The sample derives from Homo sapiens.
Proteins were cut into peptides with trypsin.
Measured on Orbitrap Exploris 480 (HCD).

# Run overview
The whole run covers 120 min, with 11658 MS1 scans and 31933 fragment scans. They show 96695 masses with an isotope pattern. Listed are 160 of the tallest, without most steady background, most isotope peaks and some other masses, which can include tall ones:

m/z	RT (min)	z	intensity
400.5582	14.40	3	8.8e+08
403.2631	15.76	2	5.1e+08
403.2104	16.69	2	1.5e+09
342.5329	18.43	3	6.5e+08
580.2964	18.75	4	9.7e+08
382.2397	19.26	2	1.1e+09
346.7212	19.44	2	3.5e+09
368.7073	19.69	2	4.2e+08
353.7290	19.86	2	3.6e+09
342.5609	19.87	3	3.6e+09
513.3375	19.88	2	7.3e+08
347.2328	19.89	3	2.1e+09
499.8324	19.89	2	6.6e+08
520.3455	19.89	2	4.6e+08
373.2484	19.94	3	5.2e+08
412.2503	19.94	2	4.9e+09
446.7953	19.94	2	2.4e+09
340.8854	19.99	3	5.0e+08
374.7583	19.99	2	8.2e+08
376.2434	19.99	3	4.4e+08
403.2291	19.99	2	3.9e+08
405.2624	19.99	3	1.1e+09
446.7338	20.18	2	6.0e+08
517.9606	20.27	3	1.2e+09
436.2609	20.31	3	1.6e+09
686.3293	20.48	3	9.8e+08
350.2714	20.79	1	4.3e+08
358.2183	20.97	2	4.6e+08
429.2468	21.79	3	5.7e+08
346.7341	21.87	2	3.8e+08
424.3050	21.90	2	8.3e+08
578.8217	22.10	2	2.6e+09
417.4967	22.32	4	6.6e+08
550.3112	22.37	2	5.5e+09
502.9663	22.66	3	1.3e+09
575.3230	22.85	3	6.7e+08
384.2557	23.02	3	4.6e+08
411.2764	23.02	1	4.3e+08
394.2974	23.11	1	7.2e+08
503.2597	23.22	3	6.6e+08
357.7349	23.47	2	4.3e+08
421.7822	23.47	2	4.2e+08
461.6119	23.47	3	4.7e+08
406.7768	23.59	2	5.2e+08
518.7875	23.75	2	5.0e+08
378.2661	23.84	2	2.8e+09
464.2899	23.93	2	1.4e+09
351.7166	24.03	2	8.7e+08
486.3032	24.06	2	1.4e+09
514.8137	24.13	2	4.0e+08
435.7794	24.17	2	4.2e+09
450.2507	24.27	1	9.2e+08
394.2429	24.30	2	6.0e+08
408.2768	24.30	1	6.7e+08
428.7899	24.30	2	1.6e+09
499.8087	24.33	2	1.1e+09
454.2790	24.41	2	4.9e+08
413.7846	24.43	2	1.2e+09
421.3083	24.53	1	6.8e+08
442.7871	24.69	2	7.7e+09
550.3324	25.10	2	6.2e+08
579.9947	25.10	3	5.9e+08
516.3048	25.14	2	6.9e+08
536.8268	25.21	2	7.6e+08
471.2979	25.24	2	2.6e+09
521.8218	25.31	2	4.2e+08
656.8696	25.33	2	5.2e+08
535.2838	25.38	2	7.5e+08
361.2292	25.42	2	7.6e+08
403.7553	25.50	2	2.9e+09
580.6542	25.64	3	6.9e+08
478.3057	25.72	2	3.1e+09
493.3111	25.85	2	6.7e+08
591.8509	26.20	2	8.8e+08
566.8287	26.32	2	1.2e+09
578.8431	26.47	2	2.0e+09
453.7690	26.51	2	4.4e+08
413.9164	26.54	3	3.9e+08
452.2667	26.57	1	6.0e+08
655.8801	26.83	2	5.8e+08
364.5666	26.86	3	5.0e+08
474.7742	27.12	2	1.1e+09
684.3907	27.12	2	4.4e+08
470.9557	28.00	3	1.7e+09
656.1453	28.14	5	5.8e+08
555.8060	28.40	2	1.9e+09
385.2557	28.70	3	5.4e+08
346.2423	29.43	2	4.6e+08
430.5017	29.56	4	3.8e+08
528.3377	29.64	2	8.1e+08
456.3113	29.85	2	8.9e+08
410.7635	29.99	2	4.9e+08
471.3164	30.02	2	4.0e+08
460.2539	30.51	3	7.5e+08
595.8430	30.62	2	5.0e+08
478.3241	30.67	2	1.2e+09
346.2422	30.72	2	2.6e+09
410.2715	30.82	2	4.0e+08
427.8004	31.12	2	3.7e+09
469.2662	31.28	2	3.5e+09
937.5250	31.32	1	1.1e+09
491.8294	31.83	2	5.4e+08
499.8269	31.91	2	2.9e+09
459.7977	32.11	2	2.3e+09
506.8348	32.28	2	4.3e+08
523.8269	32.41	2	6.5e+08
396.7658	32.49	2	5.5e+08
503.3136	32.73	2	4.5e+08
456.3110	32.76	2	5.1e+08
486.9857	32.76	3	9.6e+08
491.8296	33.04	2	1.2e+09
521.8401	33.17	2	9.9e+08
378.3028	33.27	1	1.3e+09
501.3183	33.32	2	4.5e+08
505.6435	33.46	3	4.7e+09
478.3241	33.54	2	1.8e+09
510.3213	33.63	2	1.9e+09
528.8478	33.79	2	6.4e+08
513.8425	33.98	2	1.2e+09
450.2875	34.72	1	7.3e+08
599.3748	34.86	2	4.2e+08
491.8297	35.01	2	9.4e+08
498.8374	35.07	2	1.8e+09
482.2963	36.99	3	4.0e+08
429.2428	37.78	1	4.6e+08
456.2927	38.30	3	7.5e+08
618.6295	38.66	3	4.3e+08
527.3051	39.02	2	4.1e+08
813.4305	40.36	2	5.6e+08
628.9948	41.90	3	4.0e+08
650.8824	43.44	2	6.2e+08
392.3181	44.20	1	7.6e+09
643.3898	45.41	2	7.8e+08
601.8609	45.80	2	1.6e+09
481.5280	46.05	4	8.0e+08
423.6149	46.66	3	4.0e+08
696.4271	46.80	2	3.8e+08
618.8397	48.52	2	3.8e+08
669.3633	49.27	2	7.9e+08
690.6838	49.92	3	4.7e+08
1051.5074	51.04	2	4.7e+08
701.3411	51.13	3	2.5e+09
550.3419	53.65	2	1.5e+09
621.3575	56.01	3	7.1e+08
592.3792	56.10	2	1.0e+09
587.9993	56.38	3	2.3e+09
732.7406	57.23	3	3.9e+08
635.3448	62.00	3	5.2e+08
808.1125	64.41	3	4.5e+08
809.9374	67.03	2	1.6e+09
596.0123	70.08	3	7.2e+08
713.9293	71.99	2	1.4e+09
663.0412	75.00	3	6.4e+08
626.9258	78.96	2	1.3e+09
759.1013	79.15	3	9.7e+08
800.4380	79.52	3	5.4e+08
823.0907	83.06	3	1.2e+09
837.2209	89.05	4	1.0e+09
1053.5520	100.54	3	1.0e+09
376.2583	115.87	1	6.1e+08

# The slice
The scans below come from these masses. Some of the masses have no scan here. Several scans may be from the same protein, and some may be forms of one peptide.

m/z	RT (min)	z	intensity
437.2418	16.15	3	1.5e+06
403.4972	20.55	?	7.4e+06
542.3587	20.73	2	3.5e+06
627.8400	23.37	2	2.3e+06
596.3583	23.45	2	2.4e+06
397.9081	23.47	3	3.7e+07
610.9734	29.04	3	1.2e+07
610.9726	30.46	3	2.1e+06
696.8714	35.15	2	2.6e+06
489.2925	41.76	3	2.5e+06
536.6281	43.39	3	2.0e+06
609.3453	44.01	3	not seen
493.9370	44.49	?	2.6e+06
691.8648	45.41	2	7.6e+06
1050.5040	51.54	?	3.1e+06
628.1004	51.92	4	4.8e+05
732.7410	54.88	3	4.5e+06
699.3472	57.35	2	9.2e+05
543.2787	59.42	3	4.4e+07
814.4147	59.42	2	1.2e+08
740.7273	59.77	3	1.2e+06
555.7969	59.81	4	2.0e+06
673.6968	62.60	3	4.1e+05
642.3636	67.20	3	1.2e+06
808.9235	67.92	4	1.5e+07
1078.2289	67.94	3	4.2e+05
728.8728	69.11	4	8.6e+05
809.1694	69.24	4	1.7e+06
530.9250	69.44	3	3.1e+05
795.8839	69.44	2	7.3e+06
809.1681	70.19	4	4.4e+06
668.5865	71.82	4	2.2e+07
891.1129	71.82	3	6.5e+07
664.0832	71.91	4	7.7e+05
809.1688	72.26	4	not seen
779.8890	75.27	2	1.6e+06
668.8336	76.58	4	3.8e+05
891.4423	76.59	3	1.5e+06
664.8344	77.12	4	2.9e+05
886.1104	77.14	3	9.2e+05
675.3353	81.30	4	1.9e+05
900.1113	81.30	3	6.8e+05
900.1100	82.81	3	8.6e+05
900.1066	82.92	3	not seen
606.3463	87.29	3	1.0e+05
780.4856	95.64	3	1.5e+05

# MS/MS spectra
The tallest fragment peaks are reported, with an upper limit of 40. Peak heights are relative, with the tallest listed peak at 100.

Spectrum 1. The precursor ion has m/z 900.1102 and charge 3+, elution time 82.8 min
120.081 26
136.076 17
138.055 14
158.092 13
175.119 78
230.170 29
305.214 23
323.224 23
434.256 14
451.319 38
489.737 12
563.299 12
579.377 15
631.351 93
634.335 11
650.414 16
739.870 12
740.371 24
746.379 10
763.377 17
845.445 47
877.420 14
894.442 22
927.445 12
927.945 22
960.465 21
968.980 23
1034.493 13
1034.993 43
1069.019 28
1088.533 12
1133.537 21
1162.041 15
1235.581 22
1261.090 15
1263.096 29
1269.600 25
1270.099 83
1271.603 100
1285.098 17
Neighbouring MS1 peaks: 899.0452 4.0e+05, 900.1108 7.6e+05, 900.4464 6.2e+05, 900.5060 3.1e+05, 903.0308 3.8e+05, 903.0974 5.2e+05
Ions assigned:
- 120.081: imm F
- 158.092: y1-NH3+
- 175.119: y1+
- 305.214: intact tag
- 434.256: b1+
- 563.299: b2+
- 631.351: y6+
- 634.335: b3+
- 739.870: y13++
- 746.379: y7+
- 763.377: b4+
- 845.445: y8+
- 877.420: b5+
- 894.442: precursor-NH3+++
- 927.445: b13++
- 927.945: b13++ isotope
- 960.465: y9+
- 1034.493: b15++
- 1088.533: y10+
- 1162.041: b18-NH3++
Candidate: (tmtpro)-EEAENTLQ(deam)SFRQDVDNASLAR
Conf.: fairly confident, 95%
From: Vimentin (VIM, P08670)

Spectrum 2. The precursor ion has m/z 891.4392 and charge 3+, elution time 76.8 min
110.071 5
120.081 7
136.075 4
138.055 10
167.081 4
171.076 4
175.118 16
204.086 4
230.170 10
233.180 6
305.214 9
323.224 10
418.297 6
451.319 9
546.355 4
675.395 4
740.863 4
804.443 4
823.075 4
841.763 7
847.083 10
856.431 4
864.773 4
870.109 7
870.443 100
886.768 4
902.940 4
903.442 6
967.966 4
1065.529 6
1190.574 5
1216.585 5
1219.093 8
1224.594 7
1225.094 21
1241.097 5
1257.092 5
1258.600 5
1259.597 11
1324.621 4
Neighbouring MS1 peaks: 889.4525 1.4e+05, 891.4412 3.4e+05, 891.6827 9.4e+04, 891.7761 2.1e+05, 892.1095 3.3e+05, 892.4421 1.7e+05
Ions assigned:
- 120.081: imm F
- 175.118: y1+
- 305.214: intact tag
- 418.297: b1+
- 546.355: b2+
- 675.395: b3+
- 804.443: b4+
- 870.109: precursor-CH4SO+++
- 1065.529: y9+
- 1241.097: b18-NH3++
Candidate: (tmtpro)-LQEEM(ox)LQ(deam)REEAENTLQSFR
Conf.: doubtful, 35%
From: Vimentin (VIM, P08670), if the peptide is right

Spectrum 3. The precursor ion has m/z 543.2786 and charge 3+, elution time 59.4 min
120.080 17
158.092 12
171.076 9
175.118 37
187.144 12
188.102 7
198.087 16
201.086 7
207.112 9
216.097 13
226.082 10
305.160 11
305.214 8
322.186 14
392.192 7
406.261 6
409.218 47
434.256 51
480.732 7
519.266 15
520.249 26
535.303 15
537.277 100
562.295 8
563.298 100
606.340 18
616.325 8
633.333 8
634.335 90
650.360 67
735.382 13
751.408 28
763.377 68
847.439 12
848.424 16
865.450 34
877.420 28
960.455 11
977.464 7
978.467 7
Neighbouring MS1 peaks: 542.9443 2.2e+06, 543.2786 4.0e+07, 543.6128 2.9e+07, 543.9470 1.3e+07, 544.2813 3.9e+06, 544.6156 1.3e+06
Relative to scan 1, this peptide measures about 1070.49 Da lighter. Shared peaks include scan 1's b1+, b2+, b3+, b4+, b5+ and y1+.
Ions assigned:
- 120.080: imm F
- 158.092: y1-NH3+
- 175.118: y1+
- 188.102: internal NT-CO
- 198.087: internal NT-H2O
- 201.086: internal EA
- 216.097: internal NT
- 305.160: y2-NH3+
- 305.214: intact tag
- 322.186: y2+
- 392.192: y3-NH3+
- 406.261: a1+
- 409.218: y3+
- 434.256: b1+
- 519.266: y4-H2O+
- 520.249: y4-NH3+
- 535.303: a2+
- 537.277: y4+
- 563.298: b2+
- 606.340: a3+
- 616.325: b3-H2O+
- 633.333: y5-NH3+
- 634.335: b3+
- 650.360: y5+
- 735.382: a4+
- 751.408: y6+
- 763.377: b4+
- 847.439: y7-H2O+
- 848.424: y7-NH3+
- 865.450: y7+
- 877.420: b5+
- 960.455: b6-H2O+
- 977.464: y8-NH3+
- 978.467: b6+
Candidate: (tmtpro)-EEAENTLQSFR
Conf.: confident, 99%
From: Vimentin (VIM, P08670)

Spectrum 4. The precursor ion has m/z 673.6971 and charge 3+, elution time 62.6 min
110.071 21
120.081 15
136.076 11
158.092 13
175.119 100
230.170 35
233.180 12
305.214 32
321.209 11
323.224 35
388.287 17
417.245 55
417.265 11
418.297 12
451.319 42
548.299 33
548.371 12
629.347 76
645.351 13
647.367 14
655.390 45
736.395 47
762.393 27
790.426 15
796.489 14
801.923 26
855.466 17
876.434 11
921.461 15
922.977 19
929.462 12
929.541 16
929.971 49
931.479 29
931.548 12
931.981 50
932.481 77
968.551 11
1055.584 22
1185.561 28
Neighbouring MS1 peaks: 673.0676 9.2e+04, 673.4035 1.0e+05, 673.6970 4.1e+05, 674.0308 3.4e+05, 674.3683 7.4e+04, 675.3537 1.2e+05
Ions assigned:
- 158.092: y1-NH3+
- 175.119: y1+
- 305.214: intact tag
- 417.245: y3+
- 548.299: b2+
- 629.347: y11++
- 645.351: y5+
- 647.367: b3+
- 736.395: y13++
- 762.393: b4+
- 801.923: b12++
- 855.466: y7-NH3+
- 876.434: b5+
- 922.977: b14++
- 929.462: b6-H2O+
- 968.551: y8-NH3+
- 1055.584: y9-NH3+
Candidate: (tmtpro)-QDVDNASLARLDLER
Conf.: confident, 99%
From: Vimentin (VIM, P08670)

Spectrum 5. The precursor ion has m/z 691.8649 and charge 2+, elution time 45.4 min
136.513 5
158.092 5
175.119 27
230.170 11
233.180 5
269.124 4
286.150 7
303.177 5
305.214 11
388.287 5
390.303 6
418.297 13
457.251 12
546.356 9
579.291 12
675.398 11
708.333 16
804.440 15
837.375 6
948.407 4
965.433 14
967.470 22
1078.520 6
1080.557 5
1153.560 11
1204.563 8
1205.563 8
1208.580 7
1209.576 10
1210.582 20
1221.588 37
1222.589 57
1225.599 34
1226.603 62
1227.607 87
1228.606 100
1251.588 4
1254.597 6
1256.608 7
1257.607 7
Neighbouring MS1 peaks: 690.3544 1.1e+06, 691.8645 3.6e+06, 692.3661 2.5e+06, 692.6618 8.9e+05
Ions assigned:
- 158.092: y1-NH3+
- 175.119: y1+
- 286.150: y2-NH3+
- 303.177: y2+
- 305.214: intact tag
- 390.303: a1+
- 418.297: b1+
- 546.356: b2+
- 579.291: y4+
- 675.398: b3+
- 708.333: y5+
- 804.440: b4+
- 837.375: y6+
- 948.407: y7-NH3+
- 965.433: y7+
- 967.470: b5+
- 1080.557: b6+
Candidate: (tmtpro)-LQEEM(diox)LQR
Conf.: fairly confident, 90%
From: Vimentin (VIM, P08670)

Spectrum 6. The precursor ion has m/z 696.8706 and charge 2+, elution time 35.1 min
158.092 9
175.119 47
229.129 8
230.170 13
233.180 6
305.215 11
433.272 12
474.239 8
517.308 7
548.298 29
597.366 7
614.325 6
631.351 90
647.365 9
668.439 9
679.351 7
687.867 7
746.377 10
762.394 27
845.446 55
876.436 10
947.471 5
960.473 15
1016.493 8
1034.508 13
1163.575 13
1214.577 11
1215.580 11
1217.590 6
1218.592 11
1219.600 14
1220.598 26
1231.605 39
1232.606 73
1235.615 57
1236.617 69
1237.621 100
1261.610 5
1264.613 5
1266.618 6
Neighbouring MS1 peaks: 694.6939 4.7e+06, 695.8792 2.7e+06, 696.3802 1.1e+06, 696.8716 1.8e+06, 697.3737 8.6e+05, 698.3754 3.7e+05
Against scan 4, this peptide measures about 626.34 Da lighter. The peaks in common include that scan's b2+, b3+, b4+, b5+ and y1+.
Ions assigned:
- 158.092: y1-NH3+
- 175.119: y1+
- 229.129: y2-NH3+
- 305.215: intact tag
- 433.272: b1+
- 517.308: y5+
- 548.298: b2+
- 614.325: y6-NH3+
- 631.351: y6+
- 647.365: b3+
- 687.867: precursor-H2O++
- 746.377: y7+
- 762.394: b4+
- 845.446: y8+
- 876.436: b5+
- 947.471: b6+
- 960.473: y9+
- 1016.493: b7-H2O+
- 1034.508: b7+
Candidate: (tmtpro)-QDVDNASLAR
Conf.: confident, 99%
From: Vimentin (VIM, P08670)

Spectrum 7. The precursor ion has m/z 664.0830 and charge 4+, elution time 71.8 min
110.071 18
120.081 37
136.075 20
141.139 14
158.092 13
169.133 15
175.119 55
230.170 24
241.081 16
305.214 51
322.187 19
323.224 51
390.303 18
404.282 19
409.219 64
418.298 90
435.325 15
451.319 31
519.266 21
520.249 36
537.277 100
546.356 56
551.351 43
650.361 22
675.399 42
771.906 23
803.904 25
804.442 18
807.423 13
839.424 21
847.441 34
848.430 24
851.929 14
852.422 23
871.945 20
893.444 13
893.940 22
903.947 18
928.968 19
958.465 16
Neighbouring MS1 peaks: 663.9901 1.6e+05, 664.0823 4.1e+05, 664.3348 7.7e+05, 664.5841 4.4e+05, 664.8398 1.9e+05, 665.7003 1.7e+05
Against scan 3, the neutral mass is about 1025.49 Da heavier. Recurring here: scan 3's y1+, y2+, y3+, y4+ and y5+.
Ions assigned:
- 120.081: imm F
- 158.092: y1-NH3+
- 175.119: y1+
- 305.214: intact tag
- 322.187: y2+
- 390.303: a1+
- 409.219: y3+
- 418.298: b1+
- 519.266: y4-H2O+
- 520.249: y4-NH3+
- 537.277: y4+
- 546.356: b2+
- 650.361: y5+
- 675.399: b3+
- 803.904: b10++
- 804.442: b4+
- 839.424: b11++
- 847.441: y7+
- 851.929: y14++
- 903.947: b12++
- 958.465: y8-H2O+
Candidate: (tmtpro)-LQEEM(ox)LQREEAENT(-h2o)LQSFR
Conf.: fairly confident, 85%
From: Vimentin (VIM, P08670)

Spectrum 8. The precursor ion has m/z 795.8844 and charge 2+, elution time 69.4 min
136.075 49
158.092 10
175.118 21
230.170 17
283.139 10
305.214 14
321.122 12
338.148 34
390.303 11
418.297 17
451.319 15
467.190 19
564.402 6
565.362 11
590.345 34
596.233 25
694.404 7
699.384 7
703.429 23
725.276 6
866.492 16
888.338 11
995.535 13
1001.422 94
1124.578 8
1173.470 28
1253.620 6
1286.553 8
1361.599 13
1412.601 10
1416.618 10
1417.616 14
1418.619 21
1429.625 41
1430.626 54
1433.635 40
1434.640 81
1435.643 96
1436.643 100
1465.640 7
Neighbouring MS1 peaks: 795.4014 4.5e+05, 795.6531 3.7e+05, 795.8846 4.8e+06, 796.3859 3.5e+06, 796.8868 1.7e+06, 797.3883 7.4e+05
Ions assigned:
- 136.075: imm Y
- 158.092: y1-NH3+
- 175.118: y1+
- 305.214: intact tag
- 321.122: y2-NH3+
- 338.148: y2+
- 390.303: a1+
- 418.297: b1+
- 467.190: y3+
- 590.345: b3+
- 596.233: y4+
- 703.429: b4+
- 725.276: y5+
- 866.492: b5+
- 888.338: y6+
- 995.535: b6+
- 1001.422: y7+
- 1124.578: b7+
- 1173.470: y9+
- 1253.620: b8+
Candidate: (tmtpro)-LGDLYEEEM(diox)R
Conf.: fairly confident, 90%
From: Vimentin (VIM, P08670)

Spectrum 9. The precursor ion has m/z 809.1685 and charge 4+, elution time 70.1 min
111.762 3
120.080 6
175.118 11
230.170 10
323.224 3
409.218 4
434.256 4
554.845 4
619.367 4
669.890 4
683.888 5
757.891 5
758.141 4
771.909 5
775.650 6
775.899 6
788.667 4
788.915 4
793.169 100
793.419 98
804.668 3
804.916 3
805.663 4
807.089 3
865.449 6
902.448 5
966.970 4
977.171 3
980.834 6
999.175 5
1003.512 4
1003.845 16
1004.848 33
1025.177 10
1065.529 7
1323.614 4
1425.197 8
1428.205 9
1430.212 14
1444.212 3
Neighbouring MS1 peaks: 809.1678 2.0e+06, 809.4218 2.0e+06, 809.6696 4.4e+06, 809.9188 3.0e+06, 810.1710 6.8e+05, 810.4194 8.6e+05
Against scan 3, this peptide measures about 1605.83 Da heavier. Shared peaks include that scan's b1+, y1+, y3+ and y7+.
Ions assigned:
- 120.080: imm F
- 175.118: y1+
- 409.218: y3+
- 434.256: b1+
- 554.845: b4++
- 619.367: b5++
- 683.888: b6++
- 793.169: precursor-CH4SO++++
- 793.419: precursor-CH4SO++++ isotope
- 804.668: precursor-H2O++++
- 804.916: precursor-NH3++++
- 865.449: y7+
- 1065.529: y9+
- 1323.614: y11+
Candidate: (tmtpro)-EK(tmtpro)LQ(deam)EEM(ox)LQREEAENTLQSFR
Conf.: fairly confident, 85%
From: Vimentin (VIM, P08670)

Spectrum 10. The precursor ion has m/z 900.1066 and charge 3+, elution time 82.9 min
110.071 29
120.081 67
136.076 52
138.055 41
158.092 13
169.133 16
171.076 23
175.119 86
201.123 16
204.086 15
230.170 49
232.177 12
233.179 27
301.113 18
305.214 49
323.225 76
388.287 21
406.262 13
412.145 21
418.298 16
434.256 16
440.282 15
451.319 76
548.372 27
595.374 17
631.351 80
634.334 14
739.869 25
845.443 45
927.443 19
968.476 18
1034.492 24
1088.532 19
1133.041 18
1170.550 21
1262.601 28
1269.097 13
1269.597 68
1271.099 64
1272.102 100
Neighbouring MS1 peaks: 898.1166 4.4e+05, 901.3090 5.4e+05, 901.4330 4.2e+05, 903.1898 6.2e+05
Ions assigned:
- 120.081: imm F
- 158.092: y1-NH3+
- 175.119: y1+
- 301.113: internal DNA
- 305.214: intact tag
- 406.262: a1+
- 434.256: b1+
- 631.351: y6+
- 634.334: b3+
- 739.869: y13++
- 845.443: y8+
- 927.443: b13++
- 968.476: y17++
- 1034.492: b15++
- 1088.532: y10+
- 1133.041: y20++
- 1170.550: b18++
- 1262.601: b20++
Candidate: (tmtpro)-EEAENTLQ(deam)SFRQDVDNASLAR
Conf.: tentative, 45%
Other contenders: (tmtpro)-EEAEN(deam)TLQSFRQDVDNASLAR, doubtful, 35%
From: Vimentin (VIM, P08670), if the peptide is right

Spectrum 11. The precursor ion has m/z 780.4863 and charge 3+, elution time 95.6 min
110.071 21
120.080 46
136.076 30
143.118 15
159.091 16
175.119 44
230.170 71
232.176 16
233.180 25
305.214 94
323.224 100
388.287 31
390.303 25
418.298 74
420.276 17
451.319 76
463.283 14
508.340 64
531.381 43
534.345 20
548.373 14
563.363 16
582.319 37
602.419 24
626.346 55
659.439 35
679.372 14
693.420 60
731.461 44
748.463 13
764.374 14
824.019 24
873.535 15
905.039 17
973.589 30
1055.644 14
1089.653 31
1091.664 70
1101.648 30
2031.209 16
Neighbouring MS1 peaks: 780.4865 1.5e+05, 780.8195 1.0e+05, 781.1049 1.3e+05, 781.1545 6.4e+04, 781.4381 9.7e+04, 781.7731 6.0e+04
Ions assigned:
- 305.214: intact tag
- 390.303: a1+
- 418.298: b1+
- 451.319: y1+
- 508.340: y2+
- 531.381: b2+
- 563.363: y5++
- 602.419: b3+
- 693.420: y4+
- 731.461: b4+
- 748.463: y8++
- 824.019: b9++
- 905.039: y11++
- 973.589: b6+
- 1101.648: b7+
Candidate: (tmtpro)-LLAELEQLK(tmtpro)GQGK(tmtpro)
Conf.: confident, 99%
From: Vimentin (VIM, P08670)

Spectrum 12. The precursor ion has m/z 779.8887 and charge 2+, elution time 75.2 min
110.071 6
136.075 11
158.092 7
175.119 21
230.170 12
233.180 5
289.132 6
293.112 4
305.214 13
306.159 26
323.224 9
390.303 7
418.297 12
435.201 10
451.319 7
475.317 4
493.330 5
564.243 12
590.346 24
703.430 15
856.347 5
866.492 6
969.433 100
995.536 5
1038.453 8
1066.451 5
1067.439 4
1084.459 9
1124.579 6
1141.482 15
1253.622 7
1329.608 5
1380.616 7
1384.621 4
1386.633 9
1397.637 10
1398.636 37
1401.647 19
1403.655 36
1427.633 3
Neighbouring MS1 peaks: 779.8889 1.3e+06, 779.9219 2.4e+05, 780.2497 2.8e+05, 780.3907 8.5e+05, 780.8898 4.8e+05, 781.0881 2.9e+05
Against scan 8, the neutral mass is about 31.99 Da lighter. Shared peaks include that scan's b1+, b3+, b4+, b5+, b6+, b7+, b8+ and y1+. Shifted by that mass: that scan's y2+ to 306.159, y3+ to 435.201, y4+ to 564.243, y6+ to 856.347, y7+ to 969.433.
Ions assigned:
- 136.075: imm Y
- 158.092: y1-NH3+
- 175.119: y1+
- 289.132: y2-NH3+
- 293.112: internal YE
- 305.214: intact tag
- 306.159: y2+
- 390.303: a1+
- 418.297: b1+
- 435.201: y3+
- 475.317: b2+
- 564.243: y4+
- 590.346: b3+
- 703.430: b4+
- 856.347: y6+
- 866.492: b5+
- 969.433: y7+
- 995.536: b6+
- 1066.451: y8-H2O+
- 1067.439: y8-NH3+
- 1084.459: y8+
- 1124.579: b7+
- 1141.482: y9+
- 1253.622: b8+
Candidate: (tmtpro)-LGDLYEEEMR
Conf.: confident, 99%
From: Vimentin (VIM, P08670)

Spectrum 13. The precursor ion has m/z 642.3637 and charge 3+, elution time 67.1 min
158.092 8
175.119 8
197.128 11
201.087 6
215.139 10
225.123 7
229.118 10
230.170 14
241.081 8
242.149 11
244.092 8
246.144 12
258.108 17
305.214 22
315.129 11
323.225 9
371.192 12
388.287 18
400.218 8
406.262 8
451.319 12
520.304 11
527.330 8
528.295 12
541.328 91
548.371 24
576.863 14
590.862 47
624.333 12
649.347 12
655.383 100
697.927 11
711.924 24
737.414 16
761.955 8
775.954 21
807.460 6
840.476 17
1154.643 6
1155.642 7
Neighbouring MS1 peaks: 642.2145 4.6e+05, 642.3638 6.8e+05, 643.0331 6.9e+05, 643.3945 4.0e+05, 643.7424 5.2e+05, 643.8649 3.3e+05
Ions assigned:
- 229.118: y2-NH3+
- 242.149: internal LQ
- 244.092: internal NE
- 246.144: y2+
- 258.108: internal QE
- 305.214: intact tag
- 371.192: internal ELQ
- 406.262: b1+
- 520.304: b2+
- 541.328: b4++
- 590.862: b5++
- 649.347: b3+
- 655.383: b6++
- 711.924: b7++
- 775.954: b8++
- 840.476: b9++
Candidate: (tmtpro)-TNEK(tmtpro)VELQELN
Conf.: confident, 99%
From: Vimentin (VIM, P08670) (or a close relative)

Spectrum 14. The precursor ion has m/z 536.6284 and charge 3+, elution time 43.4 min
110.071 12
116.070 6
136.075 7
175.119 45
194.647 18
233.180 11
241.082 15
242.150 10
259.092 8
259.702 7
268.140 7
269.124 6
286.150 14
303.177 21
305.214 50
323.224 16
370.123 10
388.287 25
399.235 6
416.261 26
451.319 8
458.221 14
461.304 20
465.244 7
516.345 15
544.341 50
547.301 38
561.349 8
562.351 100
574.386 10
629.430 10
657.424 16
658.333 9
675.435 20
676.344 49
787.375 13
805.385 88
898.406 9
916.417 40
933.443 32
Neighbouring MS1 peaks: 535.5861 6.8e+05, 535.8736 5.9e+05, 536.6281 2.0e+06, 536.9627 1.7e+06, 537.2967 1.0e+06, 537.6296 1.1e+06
Ions assigned:
- 175.119: y1+
- 241.082: internal EE-H2O
- 242.150: internal LQ
- 259.092: internal EE
- 286.150: y2-NH3+
- 303.177: y2+
- 305.214: intact tag
- 399.235: y3-NH3+
- 416.261: y3+
- 458.221: y7-H2O++
- 544.341: b2-H2O+
- 547.301: y4+
- 562.351: b2+
- 657.424: b3-H2O+
- 658.333: y5-H2O+
- 675.435: b3+
- 676.344: y5+
- 787.375: y6-H2O+
- 805.385: y6+
- 916.417: y7-NH3+
- 933.443: y7+
Candidate: EK(tmtpro)LQEEMLQR
Conf.: confident, 99%
From: Vimentin (VIM, P08670)

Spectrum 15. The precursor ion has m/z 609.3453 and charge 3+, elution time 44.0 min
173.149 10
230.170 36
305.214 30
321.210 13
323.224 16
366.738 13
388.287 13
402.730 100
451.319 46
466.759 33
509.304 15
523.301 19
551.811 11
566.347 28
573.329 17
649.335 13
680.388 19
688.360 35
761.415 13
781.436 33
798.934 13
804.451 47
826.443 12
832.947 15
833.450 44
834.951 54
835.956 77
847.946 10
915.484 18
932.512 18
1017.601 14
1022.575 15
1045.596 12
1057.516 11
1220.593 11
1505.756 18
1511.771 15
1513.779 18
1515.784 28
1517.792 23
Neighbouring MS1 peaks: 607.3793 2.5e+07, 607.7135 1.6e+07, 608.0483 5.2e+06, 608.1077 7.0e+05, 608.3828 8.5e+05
Ions assigned:
- 305.214: intact tag
- 402.730: b4++
- 451.319: y1+
- 466.759: b5++
- 523.301: b6++
- 566.347: y2+
- 573.329: b2-NH3+
- 680.388: y3+
- 688.360: b9++
- 781.436: y4+
- 804.451: b4+
- 915.484: b5-NH3+
- 932.512: b5+
- 1017.601: a6+
- 1022.575: y6+
- 1045.596: b6+
Candidate: (tmtpro)-RQ(deam)VDQLTNDK(tmtpro)
Conf.: confident, 99%
From: Vimentin (VIM, P08670)

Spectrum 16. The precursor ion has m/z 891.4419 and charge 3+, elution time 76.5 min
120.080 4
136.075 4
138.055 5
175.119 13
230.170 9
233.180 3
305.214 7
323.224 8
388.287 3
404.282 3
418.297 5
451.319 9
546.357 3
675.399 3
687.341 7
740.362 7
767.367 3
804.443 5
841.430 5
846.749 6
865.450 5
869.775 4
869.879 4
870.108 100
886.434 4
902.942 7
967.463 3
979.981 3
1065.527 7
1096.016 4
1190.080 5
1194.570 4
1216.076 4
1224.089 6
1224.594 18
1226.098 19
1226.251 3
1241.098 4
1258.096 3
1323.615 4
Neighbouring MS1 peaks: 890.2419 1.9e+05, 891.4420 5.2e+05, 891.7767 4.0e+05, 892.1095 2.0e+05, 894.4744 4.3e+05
Compared with scan 9, the neutral mass is about 561.34 Da lighter. Recurring here: scan 9's y1+, y7+, y9+ and y11+.
Ions assigned:
- 120.080: imm F
- 175.119: y1+
- 305.214: intact tag
- 418.297: b1+
- 546.357: b2+
- 675.399: b3+
- 740.362: y12++
- 804.443: b4+
- 865.450: y7+
- 870.108: precursor-CH4SO+++
- 1065.527: y9+
- 1194.570: y10+
- 1241.098: b18-NH3++
- 1323.615: y11+
Candidate: (tmtpro)-LQEEM(ox)LQ(deam)REEAENTLQSFR
Conf.: fairly confident, 90%
Other contenders: (tmtpro)-LQEEM(ox)LQREEAENTLQSFR selected as M+1, doubtful, 5%
From: Vimentin (VIM, P08670)

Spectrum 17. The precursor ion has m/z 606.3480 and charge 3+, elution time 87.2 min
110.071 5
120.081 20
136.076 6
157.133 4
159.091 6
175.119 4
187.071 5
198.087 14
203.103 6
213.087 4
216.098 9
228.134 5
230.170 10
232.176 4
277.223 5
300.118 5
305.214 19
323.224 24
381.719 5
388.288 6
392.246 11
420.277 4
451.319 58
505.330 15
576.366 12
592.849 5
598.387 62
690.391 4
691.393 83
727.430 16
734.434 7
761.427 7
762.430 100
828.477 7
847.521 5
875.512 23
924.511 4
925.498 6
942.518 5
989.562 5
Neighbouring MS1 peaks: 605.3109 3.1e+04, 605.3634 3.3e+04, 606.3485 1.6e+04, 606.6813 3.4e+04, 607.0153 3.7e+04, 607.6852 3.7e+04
Ions assigned:
- 120.081: imm F
- 187.071: internal AD
- 198.087: internal NT-H2O
- 216.098: internal NT
- 228.134: internal IN
- 305.214: intact tag
- 392.246: b1+
- 451.319: y1+
- 505.330: b2+
- 576.366: b3+
- 598.387: y2+
- 691.393: b4+
- 727.430: y3+
- 734.434: a5+
- 762.430: b5+
- 828.477: y4+
- 847.521: a6+
- 875.512: b6+
- 924.511: y5-H2O+
- 925.498: y5-NH3+
- 942.518: y5+
- 989.562: b7+
Candidate: (tmtpro)-SLADAINTEFK(tmtpro)
Conf.: confident, 99%
From: Vimentin (VIM, P08670)

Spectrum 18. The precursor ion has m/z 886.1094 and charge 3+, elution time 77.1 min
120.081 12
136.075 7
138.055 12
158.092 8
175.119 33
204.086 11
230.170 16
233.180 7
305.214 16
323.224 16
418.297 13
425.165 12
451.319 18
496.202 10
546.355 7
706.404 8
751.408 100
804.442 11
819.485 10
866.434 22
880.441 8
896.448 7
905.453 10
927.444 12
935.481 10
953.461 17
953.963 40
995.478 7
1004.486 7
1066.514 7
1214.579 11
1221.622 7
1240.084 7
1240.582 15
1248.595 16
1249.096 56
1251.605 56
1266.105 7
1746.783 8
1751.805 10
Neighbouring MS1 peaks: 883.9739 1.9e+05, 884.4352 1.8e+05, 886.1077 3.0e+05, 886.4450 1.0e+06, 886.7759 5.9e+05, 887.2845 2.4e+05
Against scan 16, the neutral mass is about 16.00 Da lighter. Shared peaks include that scan's b1+, b2+, b4+ and y1+.
Ions assigned:
- 120.081: imm F
- 158.092: y1-NH3+
- 175.119: y1+
- 305.214: intact tag
- 418.297: b1+
- 546.355: b2+
- 751.408: y6+
- 804.442: b4+
- 866.434: y7+
- 880.441: precursor-NH3+++
- 935.481: b5+
- 953.461: b13++
- 995.478: y8+
- 1066.514: y9+
Candidate: (tmtpro)-LQEEMLQREEAEN(deam)TLQSFR
Conf.: confident, 99%
From: Vimentin (VIM, P08670)

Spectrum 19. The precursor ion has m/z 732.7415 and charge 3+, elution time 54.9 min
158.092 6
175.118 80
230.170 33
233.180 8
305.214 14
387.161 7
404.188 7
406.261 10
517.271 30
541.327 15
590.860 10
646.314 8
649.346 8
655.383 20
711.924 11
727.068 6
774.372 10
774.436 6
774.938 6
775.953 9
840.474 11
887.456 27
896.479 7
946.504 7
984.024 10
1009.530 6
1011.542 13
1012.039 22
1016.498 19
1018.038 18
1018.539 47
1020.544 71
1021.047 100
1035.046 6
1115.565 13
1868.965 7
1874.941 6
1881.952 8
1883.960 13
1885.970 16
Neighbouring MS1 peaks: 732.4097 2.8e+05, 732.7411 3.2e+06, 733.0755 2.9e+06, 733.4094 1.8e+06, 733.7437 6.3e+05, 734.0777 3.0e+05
Compared with scan 13, this peptide measures about 271.13 Da heavier. Recurring here: that scan's b1+, b3+, b4++, b5++, b6++, b7++, b8++ and b9++. Moved by the same mass: scan 13's y2+ to 517.271 (y4+ here).
Ions assigned:
- 158.092: y1-NH3+
- 175.118: y1+
- 305.214: intact tag
- 387.161: y3-NH3+
- 404.188: y3+
- 406.261: b1+
- 517.271: y4+
- 541.327: b4++
- 590.860: b5++
- 646.314: y5+
- 649.346: b3+
- 655.383: b6++
- 711.924: b7++
- 727.068: precursor-NH3+++
- 774.372: y6+
- 774.436: y10++
- 774.938: y10++ isotope
- 775.953: b8++
- 840.474: b9++
- 887.456: y7+
- 1011.542: b12++
- 1012.039: b12++ isotope
- 1016.498: y8+
- 1115.565: y9+
Candidate: (tmtpro)-TNEK(tmtpro)VELQELNDR
Conf.: confident, 99%
From: Vimentin (VIM, P08670) (or a close relative)

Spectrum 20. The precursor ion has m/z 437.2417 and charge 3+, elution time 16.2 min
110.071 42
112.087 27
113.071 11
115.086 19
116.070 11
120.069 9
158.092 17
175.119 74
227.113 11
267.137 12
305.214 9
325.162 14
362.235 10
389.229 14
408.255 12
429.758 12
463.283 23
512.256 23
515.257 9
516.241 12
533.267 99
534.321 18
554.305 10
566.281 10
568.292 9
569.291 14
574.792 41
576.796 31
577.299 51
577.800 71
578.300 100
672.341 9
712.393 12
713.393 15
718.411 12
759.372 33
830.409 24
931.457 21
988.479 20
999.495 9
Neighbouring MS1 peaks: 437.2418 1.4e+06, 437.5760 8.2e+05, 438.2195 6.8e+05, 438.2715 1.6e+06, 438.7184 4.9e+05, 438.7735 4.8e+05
Ions assigned:
- 112.087: imm R-NH3
- 158.092: y1-NH3+
- 175.119: y1+
- 267.137: y5++
- 305.214: intact tag
- 362.235: b1+
- 389.229: b5++
- 463.283: b2+
- 515.257: y5-H2O+
- 516.241: y5-NH3+
- 533.267: y5+
- 534.321: b3+
- 672.341: y6-NH3+
- 759.372: y7-NH3+
- 830.409: y8-NH3+
- 931.457: y9-NH3+
Candidate: (tmtpro)-GTASRPSSSR
Conf.: confident, 99%
From: Vimentin (VIM, P08670)

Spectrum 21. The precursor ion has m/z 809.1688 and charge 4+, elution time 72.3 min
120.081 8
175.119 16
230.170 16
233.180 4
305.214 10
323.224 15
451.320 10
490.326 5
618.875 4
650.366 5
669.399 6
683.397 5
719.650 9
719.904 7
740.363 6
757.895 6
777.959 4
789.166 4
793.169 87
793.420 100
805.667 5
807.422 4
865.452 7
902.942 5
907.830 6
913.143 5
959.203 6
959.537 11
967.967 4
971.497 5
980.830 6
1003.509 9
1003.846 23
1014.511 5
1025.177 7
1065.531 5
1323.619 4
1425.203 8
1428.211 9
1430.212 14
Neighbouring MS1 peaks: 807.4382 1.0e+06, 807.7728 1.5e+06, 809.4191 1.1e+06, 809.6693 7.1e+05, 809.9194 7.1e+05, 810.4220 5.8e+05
The same precursor as scan 9, but 2 min later. A modification may sit on another residue here, which would move the fragments between the two sites. Shared peaks include that scan's y1+, y7+, y9+ and y11+.
Ions assigned:
- 120.081: imm F
- 175.119: y1+
- 305.214: intact tag
- 490.326: b3++
- 618.875: b5++
- 650.366: y5+
- 683.397: b6++
- 740.363: y12++
- 793.169: precursor-CH4SO++++
- 793.420: precursor-CH4SO++++ isotope
- 865.452: y7+
- 971.497: b19+++
- 1065.531: y9+
- 1323.619: y11+
Candidate: (tmtpro)-EK(tmtpro)LQEEM(ox)LQ(deam)REEAENTLQSFR
Conf.: leaning, 75%
Other contenders: (tmtpro)-EK(tmtpro)LQEEM(ox)LQREEAENTLQSFR selected as M+1, doubtful, 10%
From: Vimentin (VIM, P08670)

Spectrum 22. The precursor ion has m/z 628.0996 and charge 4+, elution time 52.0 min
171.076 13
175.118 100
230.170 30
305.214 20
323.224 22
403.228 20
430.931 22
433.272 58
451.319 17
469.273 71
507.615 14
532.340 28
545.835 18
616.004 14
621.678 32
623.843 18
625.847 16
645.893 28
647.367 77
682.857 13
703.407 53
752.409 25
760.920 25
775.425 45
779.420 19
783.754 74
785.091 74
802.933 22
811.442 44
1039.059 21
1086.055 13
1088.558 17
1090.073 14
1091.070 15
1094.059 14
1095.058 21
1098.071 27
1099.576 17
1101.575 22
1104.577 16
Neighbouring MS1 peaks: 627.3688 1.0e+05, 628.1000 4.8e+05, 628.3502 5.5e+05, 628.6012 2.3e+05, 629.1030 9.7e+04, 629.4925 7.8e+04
Ions assigned:
- 175.118: y1+
- 305.214: intact tag
- 403.228: y3+
- 430.931: y8+++
- 433.272: b1+
- 469.273: y9+++
- 507.615: y10+++
- 532.340: b2+
- 621.678: y13+++
- 623.843: precursor-NH3++++
- 645.893: y8++
- 647.367: b3+
- 703.407: y9++
- 752.409: y10-NH3++
- 760.920: y10++
- 775.425: b4+
- 802.933: y11-NH3++
- 811.442: y11++
- 1039.059: y15++
- 1104.577: b7+
Candidate: (tmtpro)-QVDQLTN(deam)DK(tmtpro)ARVEVER
Conf.: confident, 99%
From: Vimentin (VIM, P08670)

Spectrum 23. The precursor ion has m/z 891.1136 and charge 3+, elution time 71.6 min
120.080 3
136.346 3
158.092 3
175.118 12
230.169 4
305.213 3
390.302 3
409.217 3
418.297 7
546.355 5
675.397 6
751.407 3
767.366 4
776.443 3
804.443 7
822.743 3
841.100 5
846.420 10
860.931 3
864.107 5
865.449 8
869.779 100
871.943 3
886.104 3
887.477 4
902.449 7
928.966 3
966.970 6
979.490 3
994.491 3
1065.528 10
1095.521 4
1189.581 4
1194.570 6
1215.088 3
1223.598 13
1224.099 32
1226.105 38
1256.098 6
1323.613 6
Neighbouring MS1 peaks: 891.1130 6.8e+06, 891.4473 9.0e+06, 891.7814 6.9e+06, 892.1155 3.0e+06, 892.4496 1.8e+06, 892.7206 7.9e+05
Compared with scan 16, this peptide measures about 0.98 Da lighter. Shared peaks include that scan's b2+, b3+, b4+, y1+, y7+, y9+, y10+ and y11+.
Ions assigned:
- 120.080: imm F
- 158.092: y1-NH3+
- 175.118: y1+
- 305.213: intact tag
- 390.302: a1+
- 409.217: y3+
- 418.297: b1+
- 546.355: b2+
- 675.397: b3+
- 751.407: y6+
- 776.443: a4+
- 804.443: b4+
- 860.931: y14++
- 865.449: y7+
- 869.779: precursor-CH4SO+++
- 887.477: b5-CH4SO+
- 994.491: y8+
- 1065.528: y9+
- 1194.570: y10+
- 1323.613: y11+
Candidate: (tmtpro)-LQEEM(ox)LQREEAENTLQSFR
Conf.: confident, 99%
From: Vimentin (VIM, P08670)

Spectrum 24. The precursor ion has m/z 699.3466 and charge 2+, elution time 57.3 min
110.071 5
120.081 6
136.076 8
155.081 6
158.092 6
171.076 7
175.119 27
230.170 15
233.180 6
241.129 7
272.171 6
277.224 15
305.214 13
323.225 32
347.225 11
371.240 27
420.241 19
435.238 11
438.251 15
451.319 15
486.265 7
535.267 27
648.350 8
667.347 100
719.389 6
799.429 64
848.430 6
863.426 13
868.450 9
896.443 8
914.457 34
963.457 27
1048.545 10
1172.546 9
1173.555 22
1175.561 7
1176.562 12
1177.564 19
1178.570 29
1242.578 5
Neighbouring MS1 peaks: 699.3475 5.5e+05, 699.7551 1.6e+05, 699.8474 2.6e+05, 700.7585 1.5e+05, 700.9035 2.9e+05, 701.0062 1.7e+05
Ions assigned:
- 158.092: y1-NH3+
- 175.119: y1+
- 305.214: intact tag
- 371.240: y3-CH4SO+
- 420.241: b1+
- 435.238: y3+
- 486.265: y4-CH4SO+
- 535.267: b2+
- 648.350: b3+
- 667.347: precursor-CH4SO++
- 719.389: b4+
- 799.429: y7-CH4SO+
- 848.430: b5+
- 863.426: y7+
- 914.457: y8-CH4SO+
- 963.457: b6+
Candidate: (tmtpro)-DN(deam)LAEDIM(ox)R
Conf.: confident, 99%
From: Vimentin (VIM, P08670)

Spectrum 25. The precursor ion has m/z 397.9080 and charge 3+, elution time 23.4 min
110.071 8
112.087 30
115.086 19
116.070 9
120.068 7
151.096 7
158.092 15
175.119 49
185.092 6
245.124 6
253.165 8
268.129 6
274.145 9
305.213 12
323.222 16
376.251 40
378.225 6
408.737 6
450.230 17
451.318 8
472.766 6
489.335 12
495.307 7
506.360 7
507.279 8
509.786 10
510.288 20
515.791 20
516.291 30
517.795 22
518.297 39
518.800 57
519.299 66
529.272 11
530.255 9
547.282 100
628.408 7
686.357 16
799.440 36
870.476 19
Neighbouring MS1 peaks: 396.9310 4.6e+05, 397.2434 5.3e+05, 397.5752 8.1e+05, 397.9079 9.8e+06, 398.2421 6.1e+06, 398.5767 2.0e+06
Ions assigned:
- 112.087: imm R-NH3
- 158.092: y1-NH3+
- 175.119: y1+
- 185.092: internal PS
- 245.124: y2-NH3+
- 274.145: y5++
- 305.213: intact tag
- 323.222: b3++
- 376.251: b1+
- 408.737: y7++
- 450.230: y4+
- 489.335: b2+
- 529.272: y5-H2O+
- 530.255: y5-NH3+
- 547.282: y5+
- 628.408: b3-NH3+
- 686.357: y6-NH3+
- 799.440: y7-NH3+
Candidate: (tmtpro)-ALRPSTSR
Conf.: confident, 99%
From: Vimentin (VIM, P08670)

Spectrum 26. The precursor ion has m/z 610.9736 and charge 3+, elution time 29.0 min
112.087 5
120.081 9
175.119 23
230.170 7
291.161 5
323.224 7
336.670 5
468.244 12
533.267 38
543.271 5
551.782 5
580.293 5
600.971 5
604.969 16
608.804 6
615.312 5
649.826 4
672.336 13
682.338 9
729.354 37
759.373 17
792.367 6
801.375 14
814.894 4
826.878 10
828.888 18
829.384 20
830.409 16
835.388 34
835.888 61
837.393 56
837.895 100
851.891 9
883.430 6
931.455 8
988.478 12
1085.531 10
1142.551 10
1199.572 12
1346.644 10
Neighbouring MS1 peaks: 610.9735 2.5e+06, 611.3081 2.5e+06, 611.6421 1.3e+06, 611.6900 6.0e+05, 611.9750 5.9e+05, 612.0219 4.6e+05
Compared with scan 20, the neutral mass is about 521.20 Da heavier. The peaks in common include scan 20's y1+ and y5+. Moved by the same mass, divided by the ion's charge: scan 20's b1+ to 883.430 (b6+ here), b5++ to 649.826 (b10++ here).
Ions assigned:
- 112.087: imm R-NH3
- 120.081: imm F
- 175.119: y1+
- 336.670: y6-NH3++
- 468.244: b1+
- 533.267: y5+
- 543.271: y11-NH3++
- 551.782: y11++
- 580.293: y12++
- 604.969: precursor-H2O+++
- 608.804: y13++
- 615.312: b2+
- 649.826: b10++
- 672.336: b3+
- 682.338: y14++
- 729.354: b4+
- 759.373: y7-NH3+
- 830.409: y8-NH3+
- 883.430: b6+
- 931.455: y9-NH3+
- 988.478: y10-NH3+
- 1085.531: y11-NH3+
- 1142.551: b9+
- 1199.572: y13-NH3+
- 1346.644: y14-NH3+
Candidate: (tmtpro)-M(diox)FGGPGTASRPSSSR
Conf.: fairly confident, 90%
From: Vimentin (VIM, P08670)

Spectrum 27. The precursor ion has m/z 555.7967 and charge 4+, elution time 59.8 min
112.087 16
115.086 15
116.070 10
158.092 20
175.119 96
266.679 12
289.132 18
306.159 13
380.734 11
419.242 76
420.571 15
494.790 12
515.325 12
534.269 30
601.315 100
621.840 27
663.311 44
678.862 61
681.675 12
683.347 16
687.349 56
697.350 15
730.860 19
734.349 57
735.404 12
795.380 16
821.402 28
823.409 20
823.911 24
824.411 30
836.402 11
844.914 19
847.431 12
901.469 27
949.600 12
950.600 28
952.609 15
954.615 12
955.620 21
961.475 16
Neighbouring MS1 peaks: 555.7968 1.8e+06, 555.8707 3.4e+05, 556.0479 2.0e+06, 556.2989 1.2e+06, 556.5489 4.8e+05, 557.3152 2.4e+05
Ions assigned:
- 112.087: imm R-NH3
- 158.092: y1-NH3+
- 175.119: y1+
- 266.679: b2++
- 289.132: y2-NH3+
- 306.159: y2+
- 380.734: b4++
- 419.242: y3+
- 420.571: b8+++
- 494.790: b6++
- 515.325: b2-NH3+
- 534.269: y4+
- 601.315: b13+++
- 621.840: b8-NH3++
- 663.311: y5+
- 678.862: b9-NH3++
- 730.860: y12++
- 734.349: y6+
- 735.404: b10-NH3++
- 795.380: y13++
- 836.402: y14-NH3++
- 844.914: y14++
- 847.431: y7+
- 901.469: b13++
- 961.475: y8+
Candidate: (tmtpro)-ARVEVERDNLAEDIMR
Conf.: confident, 99%
From: Vimentin (VIM, P08670)

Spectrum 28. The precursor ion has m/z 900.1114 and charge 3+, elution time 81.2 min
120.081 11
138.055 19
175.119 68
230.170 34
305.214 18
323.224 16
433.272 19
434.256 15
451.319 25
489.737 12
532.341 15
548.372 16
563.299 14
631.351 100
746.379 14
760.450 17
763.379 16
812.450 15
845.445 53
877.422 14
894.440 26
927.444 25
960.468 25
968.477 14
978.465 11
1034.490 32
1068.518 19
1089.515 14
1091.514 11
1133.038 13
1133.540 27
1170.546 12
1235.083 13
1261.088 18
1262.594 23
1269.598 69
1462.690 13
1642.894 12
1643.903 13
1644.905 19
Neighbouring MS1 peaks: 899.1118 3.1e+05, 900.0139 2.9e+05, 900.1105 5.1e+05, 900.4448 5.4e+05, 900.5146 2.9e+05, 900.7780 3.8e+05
Same precursor as scan 1, but 2 min earlier. A modification may sit on another residue here, which would move the fragments between the two sites. Shared peaks include scan 1's b5+, b13++, b15++, y1+, y6+, y7+, y8+ and y9+.
Ions assigned:
- 120.081: imm F
- 175.119: y1+
- 305.214: intact tag
- 434.256: b1+
- 563.299: b2+
- 631.351: y6+
- 746.379: y7+
- 763.379: b4+
- 845.445: y8+
- 877.422: b5+
- 894.440: precursor-NH3+++
- 927.444: b13++
- 960.468: y9+
- 968.477: y17++
- 978.465: b6+
- 1034.490: b15++
- 1068.518: y19++
- 1089.515: y10+
- 1091.514: b16++
- 1133.038: y20++
- 1133.540: y20++ isotope
- 1170.546: b18++
- 1462.690: y13-NH3+
Candidate: (tmtpro)-EEAENTLQSFRQ(deam)DVDNASLAR
Conf.: fairly confident, 95%
From: Vimentin (VIM, P08670)

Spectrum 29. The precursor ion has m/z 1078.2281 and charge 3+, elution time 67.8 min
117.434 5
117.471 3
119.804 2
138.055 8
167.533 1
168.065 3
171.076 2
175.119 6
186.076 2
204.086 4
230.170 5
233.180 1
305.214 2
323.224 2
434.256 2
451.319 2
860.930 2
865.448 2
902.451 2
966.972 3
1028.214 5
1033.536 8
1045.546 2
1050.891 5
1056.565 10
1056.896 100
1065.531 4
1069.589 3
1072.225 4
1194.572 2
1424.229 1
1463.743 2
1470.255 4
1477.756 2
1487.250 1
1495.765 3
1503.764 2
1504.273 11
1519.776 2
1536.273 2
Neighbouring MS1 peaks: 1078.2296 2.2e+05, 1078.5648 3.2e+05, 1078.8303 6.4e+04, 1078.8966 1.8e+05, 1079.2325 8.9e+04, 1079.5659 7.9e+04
Compared with scan 9, this peptide measures about 0.98 Da lighter. Shared peaks include scan 9's b1+, y1+, y7+ and y9+.
Ions assigned:
- 175.119: y1+
- 305.214: intact tag
- 434.256: b1+
- 860.930: y14++
- 865.448: y7+
- 1056.896: precursor-CH4SO+++
- 1065.531: y9+
- 1072.225: precursor-H2O+++
- 1194.572: y10+
Candidate: (tmtpro)-EK(tmtpro)LQEEM(ox)LQREEAENTLQSFR
Conf.: fairly confident, 90%
From: Vimentin (VIM, P08670)

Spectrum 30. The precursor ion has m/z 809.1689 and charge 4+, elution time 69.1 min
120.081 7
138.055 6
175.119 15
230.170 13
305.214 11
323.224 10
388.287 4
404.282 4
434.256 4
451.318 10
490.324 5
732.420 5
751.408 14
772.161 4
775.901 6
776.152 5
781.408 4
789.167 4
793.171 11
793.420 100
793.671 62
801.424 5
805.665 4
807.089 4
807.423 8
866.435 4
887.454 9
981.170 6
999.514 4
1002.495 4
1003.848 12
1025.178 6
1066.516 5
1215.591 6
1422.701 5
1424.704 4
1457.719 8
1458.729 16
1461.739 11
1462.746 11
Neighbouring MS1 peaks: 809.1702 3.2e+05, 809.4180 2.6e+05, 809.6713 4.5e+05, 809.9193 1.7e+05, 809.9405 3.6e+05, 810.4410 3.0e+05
Relative to scan 29, this peptide measures about 0.98 Da heavier. Recurring here: scan 29's b1+ and y1+. Shifted by that mass: that scan's y7+ to 866.435, y9+ to 1066.516.
Ions assigned:
- 120.081: imm F
- 175.119: y1+
- 305.214: intact tag
- 434.256: b1+
- 490.324: b3++
- 751.408: y6+
- 793.171: precursor-CH4SO++++
- 866.435: y7+
- 1066.516: y9+
Candidate: (tmtpro)-EK(tmtpro)LQEEM(ox)LQREEAEN(deam)TLQSFR
Conf.: fairly confident, 90%
From: Vimentin (VIM, P08670)

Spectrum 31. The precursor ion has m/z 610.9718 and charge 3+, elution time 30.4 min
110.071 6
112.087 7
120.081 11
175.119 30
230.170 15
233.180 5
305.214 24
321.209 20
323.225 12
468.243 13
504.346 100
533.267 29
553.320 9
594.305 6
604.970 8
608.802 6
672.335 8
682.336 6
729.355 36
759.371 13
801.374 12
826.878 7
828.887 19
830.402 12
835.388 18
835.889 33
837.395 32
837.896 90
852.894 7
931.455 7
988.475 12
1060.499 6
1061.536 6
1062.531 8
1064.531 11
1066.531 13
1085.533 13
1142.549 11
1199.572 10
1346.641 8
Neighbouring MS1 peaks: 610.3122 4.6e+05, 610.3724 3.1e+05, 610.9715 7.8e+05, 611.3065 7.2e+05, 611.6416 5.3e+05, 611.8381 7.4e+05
The same precursor as scan 26. Recurring here: scan 26's b1+, b3+, b4+, b9+, y1+, y5+, y13++ and y14++.
Ions assigned:
- 112.087: imm R-NH3
- 120.081: imm F
- 175.119: y1+
- 305.214: intact tag
- 468.243: b1+
- 533.267: y5+
- 604.970: precursor-H2O+++
- 608.802: y13++
- 672.335: b3+
- 682.336: y14++
- 729.355: b4+
- 759.371: y7-NH3+
- 830.402: y8-NH3+
- 931.455: y9-NH3+
- 988.475: y10-NH3+
- 1085.533: y11-NH3+
- 1142.549: b9+
- 1199.572: y13-NH3+
- 1346.641: y14-NH3+
Candidate: (tmtpro)-M(diox)FGGPGTASRPSSSR
Conf.: fairly confident, 90%
From: Vimentin (VIM, P08670)

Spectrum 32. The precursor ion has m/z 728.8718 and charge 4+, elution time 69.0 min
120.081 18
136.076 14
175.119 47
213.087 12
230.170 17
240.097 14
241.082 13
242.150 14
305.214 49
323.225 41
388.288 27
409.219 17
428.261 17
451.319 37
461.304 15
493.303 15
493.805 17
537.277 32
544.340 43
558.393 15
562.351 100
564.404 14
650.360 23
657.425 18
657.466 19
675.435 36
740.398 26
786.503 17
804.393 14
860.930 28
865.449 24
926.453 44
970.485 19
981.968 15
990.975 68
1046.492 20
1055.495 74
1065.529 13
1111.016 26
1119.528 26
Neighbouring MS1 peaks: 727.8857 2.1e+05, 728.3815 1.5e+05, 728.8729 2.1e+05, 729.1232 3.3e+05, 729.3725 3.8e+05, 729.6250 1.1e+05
Against scan 29, this peptide measures about 320.20 Da lighter. Recurring here: scan 29's y1+, y7+, y9+ and y14++.
Ions assigned:
- 120.081: imm F
- 175.119: y1+
- 242.150: internal LQ
- 305.214: intact tag
- 409.219: y3+
- 537.277: y4+
- 544.340: b2-H2O+
- 562.351: b2+
- 650.360: y5+
- 657.425: b3-H2O+
- 675.435: b3+
- 804.393: y13++
- 860.930: y14++
- 865.449: y7+
- 926.453: y15++
- 981.968: y16-H2O++
- 990.975: y16++
- 1046.492: y17-H2O++
- 1055.495: y17++
- 1065.529: y9+
- 1111.016: y18-NH3++
- 1119.528: y18++
Candidate: EK(tmtpro)LQEEMLQREEAENTLQSFR
Conf.: confident, 99%
From: Vimentin (VIM, P08670)

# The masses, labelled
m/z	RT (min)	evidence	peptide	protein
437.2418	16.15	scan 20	(tmtpro)-GTASRPSSSR	VIM
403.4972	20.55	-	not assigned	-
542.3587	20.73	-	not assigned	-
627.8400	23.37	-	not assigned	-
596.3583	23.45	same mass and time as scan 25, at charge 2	(tmtpro)-ALRPSTSR	VIM
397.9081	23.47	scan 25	(tmtpro)-ALRPSTSR	VIM
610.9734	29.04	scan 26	(tmtpro)-M(diox)FGGPGTASRPSSSR	VIM
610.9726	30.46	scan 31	(tmtpro)-M(diox)FGGPGTASRPSSSR	VIM
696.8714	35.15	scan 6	(tmtpro)-QDVDNASLAR	VIM
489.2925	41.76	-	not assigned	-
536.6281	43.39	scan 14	EK(tmtpro)LQEEMLQR	VIM
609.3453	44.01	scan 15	(tmtpro)-RQ(deam)VDQLTNDK(tmtpro)	VIM
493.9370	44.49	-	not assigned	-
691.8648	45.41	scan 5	(tmtpro)-LQEEM(diox)LQR	VIM
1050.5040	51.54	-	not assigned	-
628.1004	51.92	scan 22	(tmtpro)-QVDQLTN(deam)DK(tmtpro)ARVEVER	VIM
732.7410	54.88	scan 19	(tmtpro)-TNEK(tmtpro)VELQELNDR	VIM (or a close relative)
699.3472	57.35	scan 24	(tmtpro)-DN(deam)LAEDIM(ox)R	VIM
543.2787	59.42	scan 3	(tmtpro)-EEAENTLQSFR	VIM
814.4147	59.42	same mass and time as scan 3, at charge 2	(tmtpro)-EEAENTLQSFR	VIM
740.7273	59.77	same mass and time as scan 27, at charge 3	(tmtpro)-ARVEVERDNLAEDIMR	VIM
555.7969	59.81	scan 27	(tmtpro)-ARVEVERDNLAEDIMR	VIM
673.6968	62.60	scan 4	(tmtpro)-QDVDNASLARLDLER	VIM
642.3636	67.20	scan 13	(tmtpro)-TNEK(tmtpro)VELQELN	VIM (or a close relative)
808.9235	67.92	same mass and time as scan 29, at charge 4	(tmtpro)-EK(tmtpro)LQEEM(ox)LQREEAENTLQSFR	VIM
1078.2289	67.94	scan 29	(tmtpro)-EK(tmtpro)LQEEM(ox)LQREEAENTLQSFR	VIM
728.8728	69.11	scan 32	EK(tmtpro)LQEEMLQREEAENTLQSFR	VIM
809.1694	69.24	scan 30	(tmtpro)-EK(tmtpro)LQEEM(ox)LQREEAEN(deam)TLQSFR	VIM
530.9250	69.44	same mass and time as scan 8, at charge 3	(tmtpro)-LGDLYEEEM(diox)R	VIM
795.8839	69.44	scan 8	(tmtpro)-LGDLYEEEM(diox)R	VIM
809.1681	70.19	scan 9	(tmtpro)-EK(tmtpro)LQ(deam)EEM(ox)LQREEAENTLQSFR	VIM
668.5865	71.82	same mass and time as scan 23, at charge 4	(tmtpro)-LQEEM(ox)LQREEAENTLQSFR	VIM
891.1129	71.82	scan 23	(tmtpro)-LQEEM(ox)LQREEAENTLQSFR	VIM
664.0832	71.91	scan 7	(tmtpro)-LQEEM(ox)LQREEAENT(-h2o)LQSFR	VIM
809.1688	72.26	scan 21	(tmtpro)-EK(tmtpro)LQEEM(ox)LQ(deam)REEAENTLQSFR (uncertain)	VIM
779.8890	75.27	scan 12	(tmtpro)-LGDLYEEEMR	VIM
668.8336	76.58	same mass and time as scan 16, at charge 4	(tmtpro)-LQEEM(ox)LQ(deam)REEAENTLQSFR	VIM
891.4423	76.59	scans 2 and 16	(tmtpro)-LQEEM(ox)LQ(deam)REEAENTLQSFR	VIM
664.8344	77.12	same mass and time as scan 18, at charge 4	(tmtpro)-LQEEMLQREEAEN(deam)TLQSFR	VIM
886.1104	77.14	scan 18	(tmtpro)-LQEEMLQREEAEN(deam)TLQSFR	VIM
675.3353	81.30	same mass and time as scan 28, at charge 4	(tmtpro)-EEAENTLQSFRQ(deam)DVDNASLAR	VIM
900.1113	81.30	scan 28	(tmtpro)-EEAENTLQSFRQ(deam)DVDNASLAR	VIM
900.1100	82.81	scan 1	(tmtpro)-EEAENTLQ(deam)SFRQDVDNASLAR	VIM
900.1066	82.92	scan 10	(tmtpro)-EEAENTLQ(deam)SFRQDVDNASLAR (only a guess)	VIM, if the peptide is right
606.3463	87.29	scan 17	(tmtpro)-SLADAINTEFK(tmtpro)	VIM
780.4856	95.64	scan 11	(tmtpro)-LLAELEQLK(tmtpro)GQGK(tmtpro)	VIM

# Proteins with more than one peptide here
- Scans 1, 3, 4, 5, 6, 7, 8, 9, 11, 12, 13, 14, 15, 16, 17, 18, 19, 20, 21, 22, 23, 24, 25, 26, 27, 28, 29, 30, 31 and 32: 20 peptides of Vimentin (VIM, P08670). These scans cover residues 14-28, 43-50, 87-97, 101-113, 131-143, 146-155, 159-184 and 187-222 of its 466 residues. 2 of the peptides could also come from a close relative. Scans 2 and 10 may belong here too.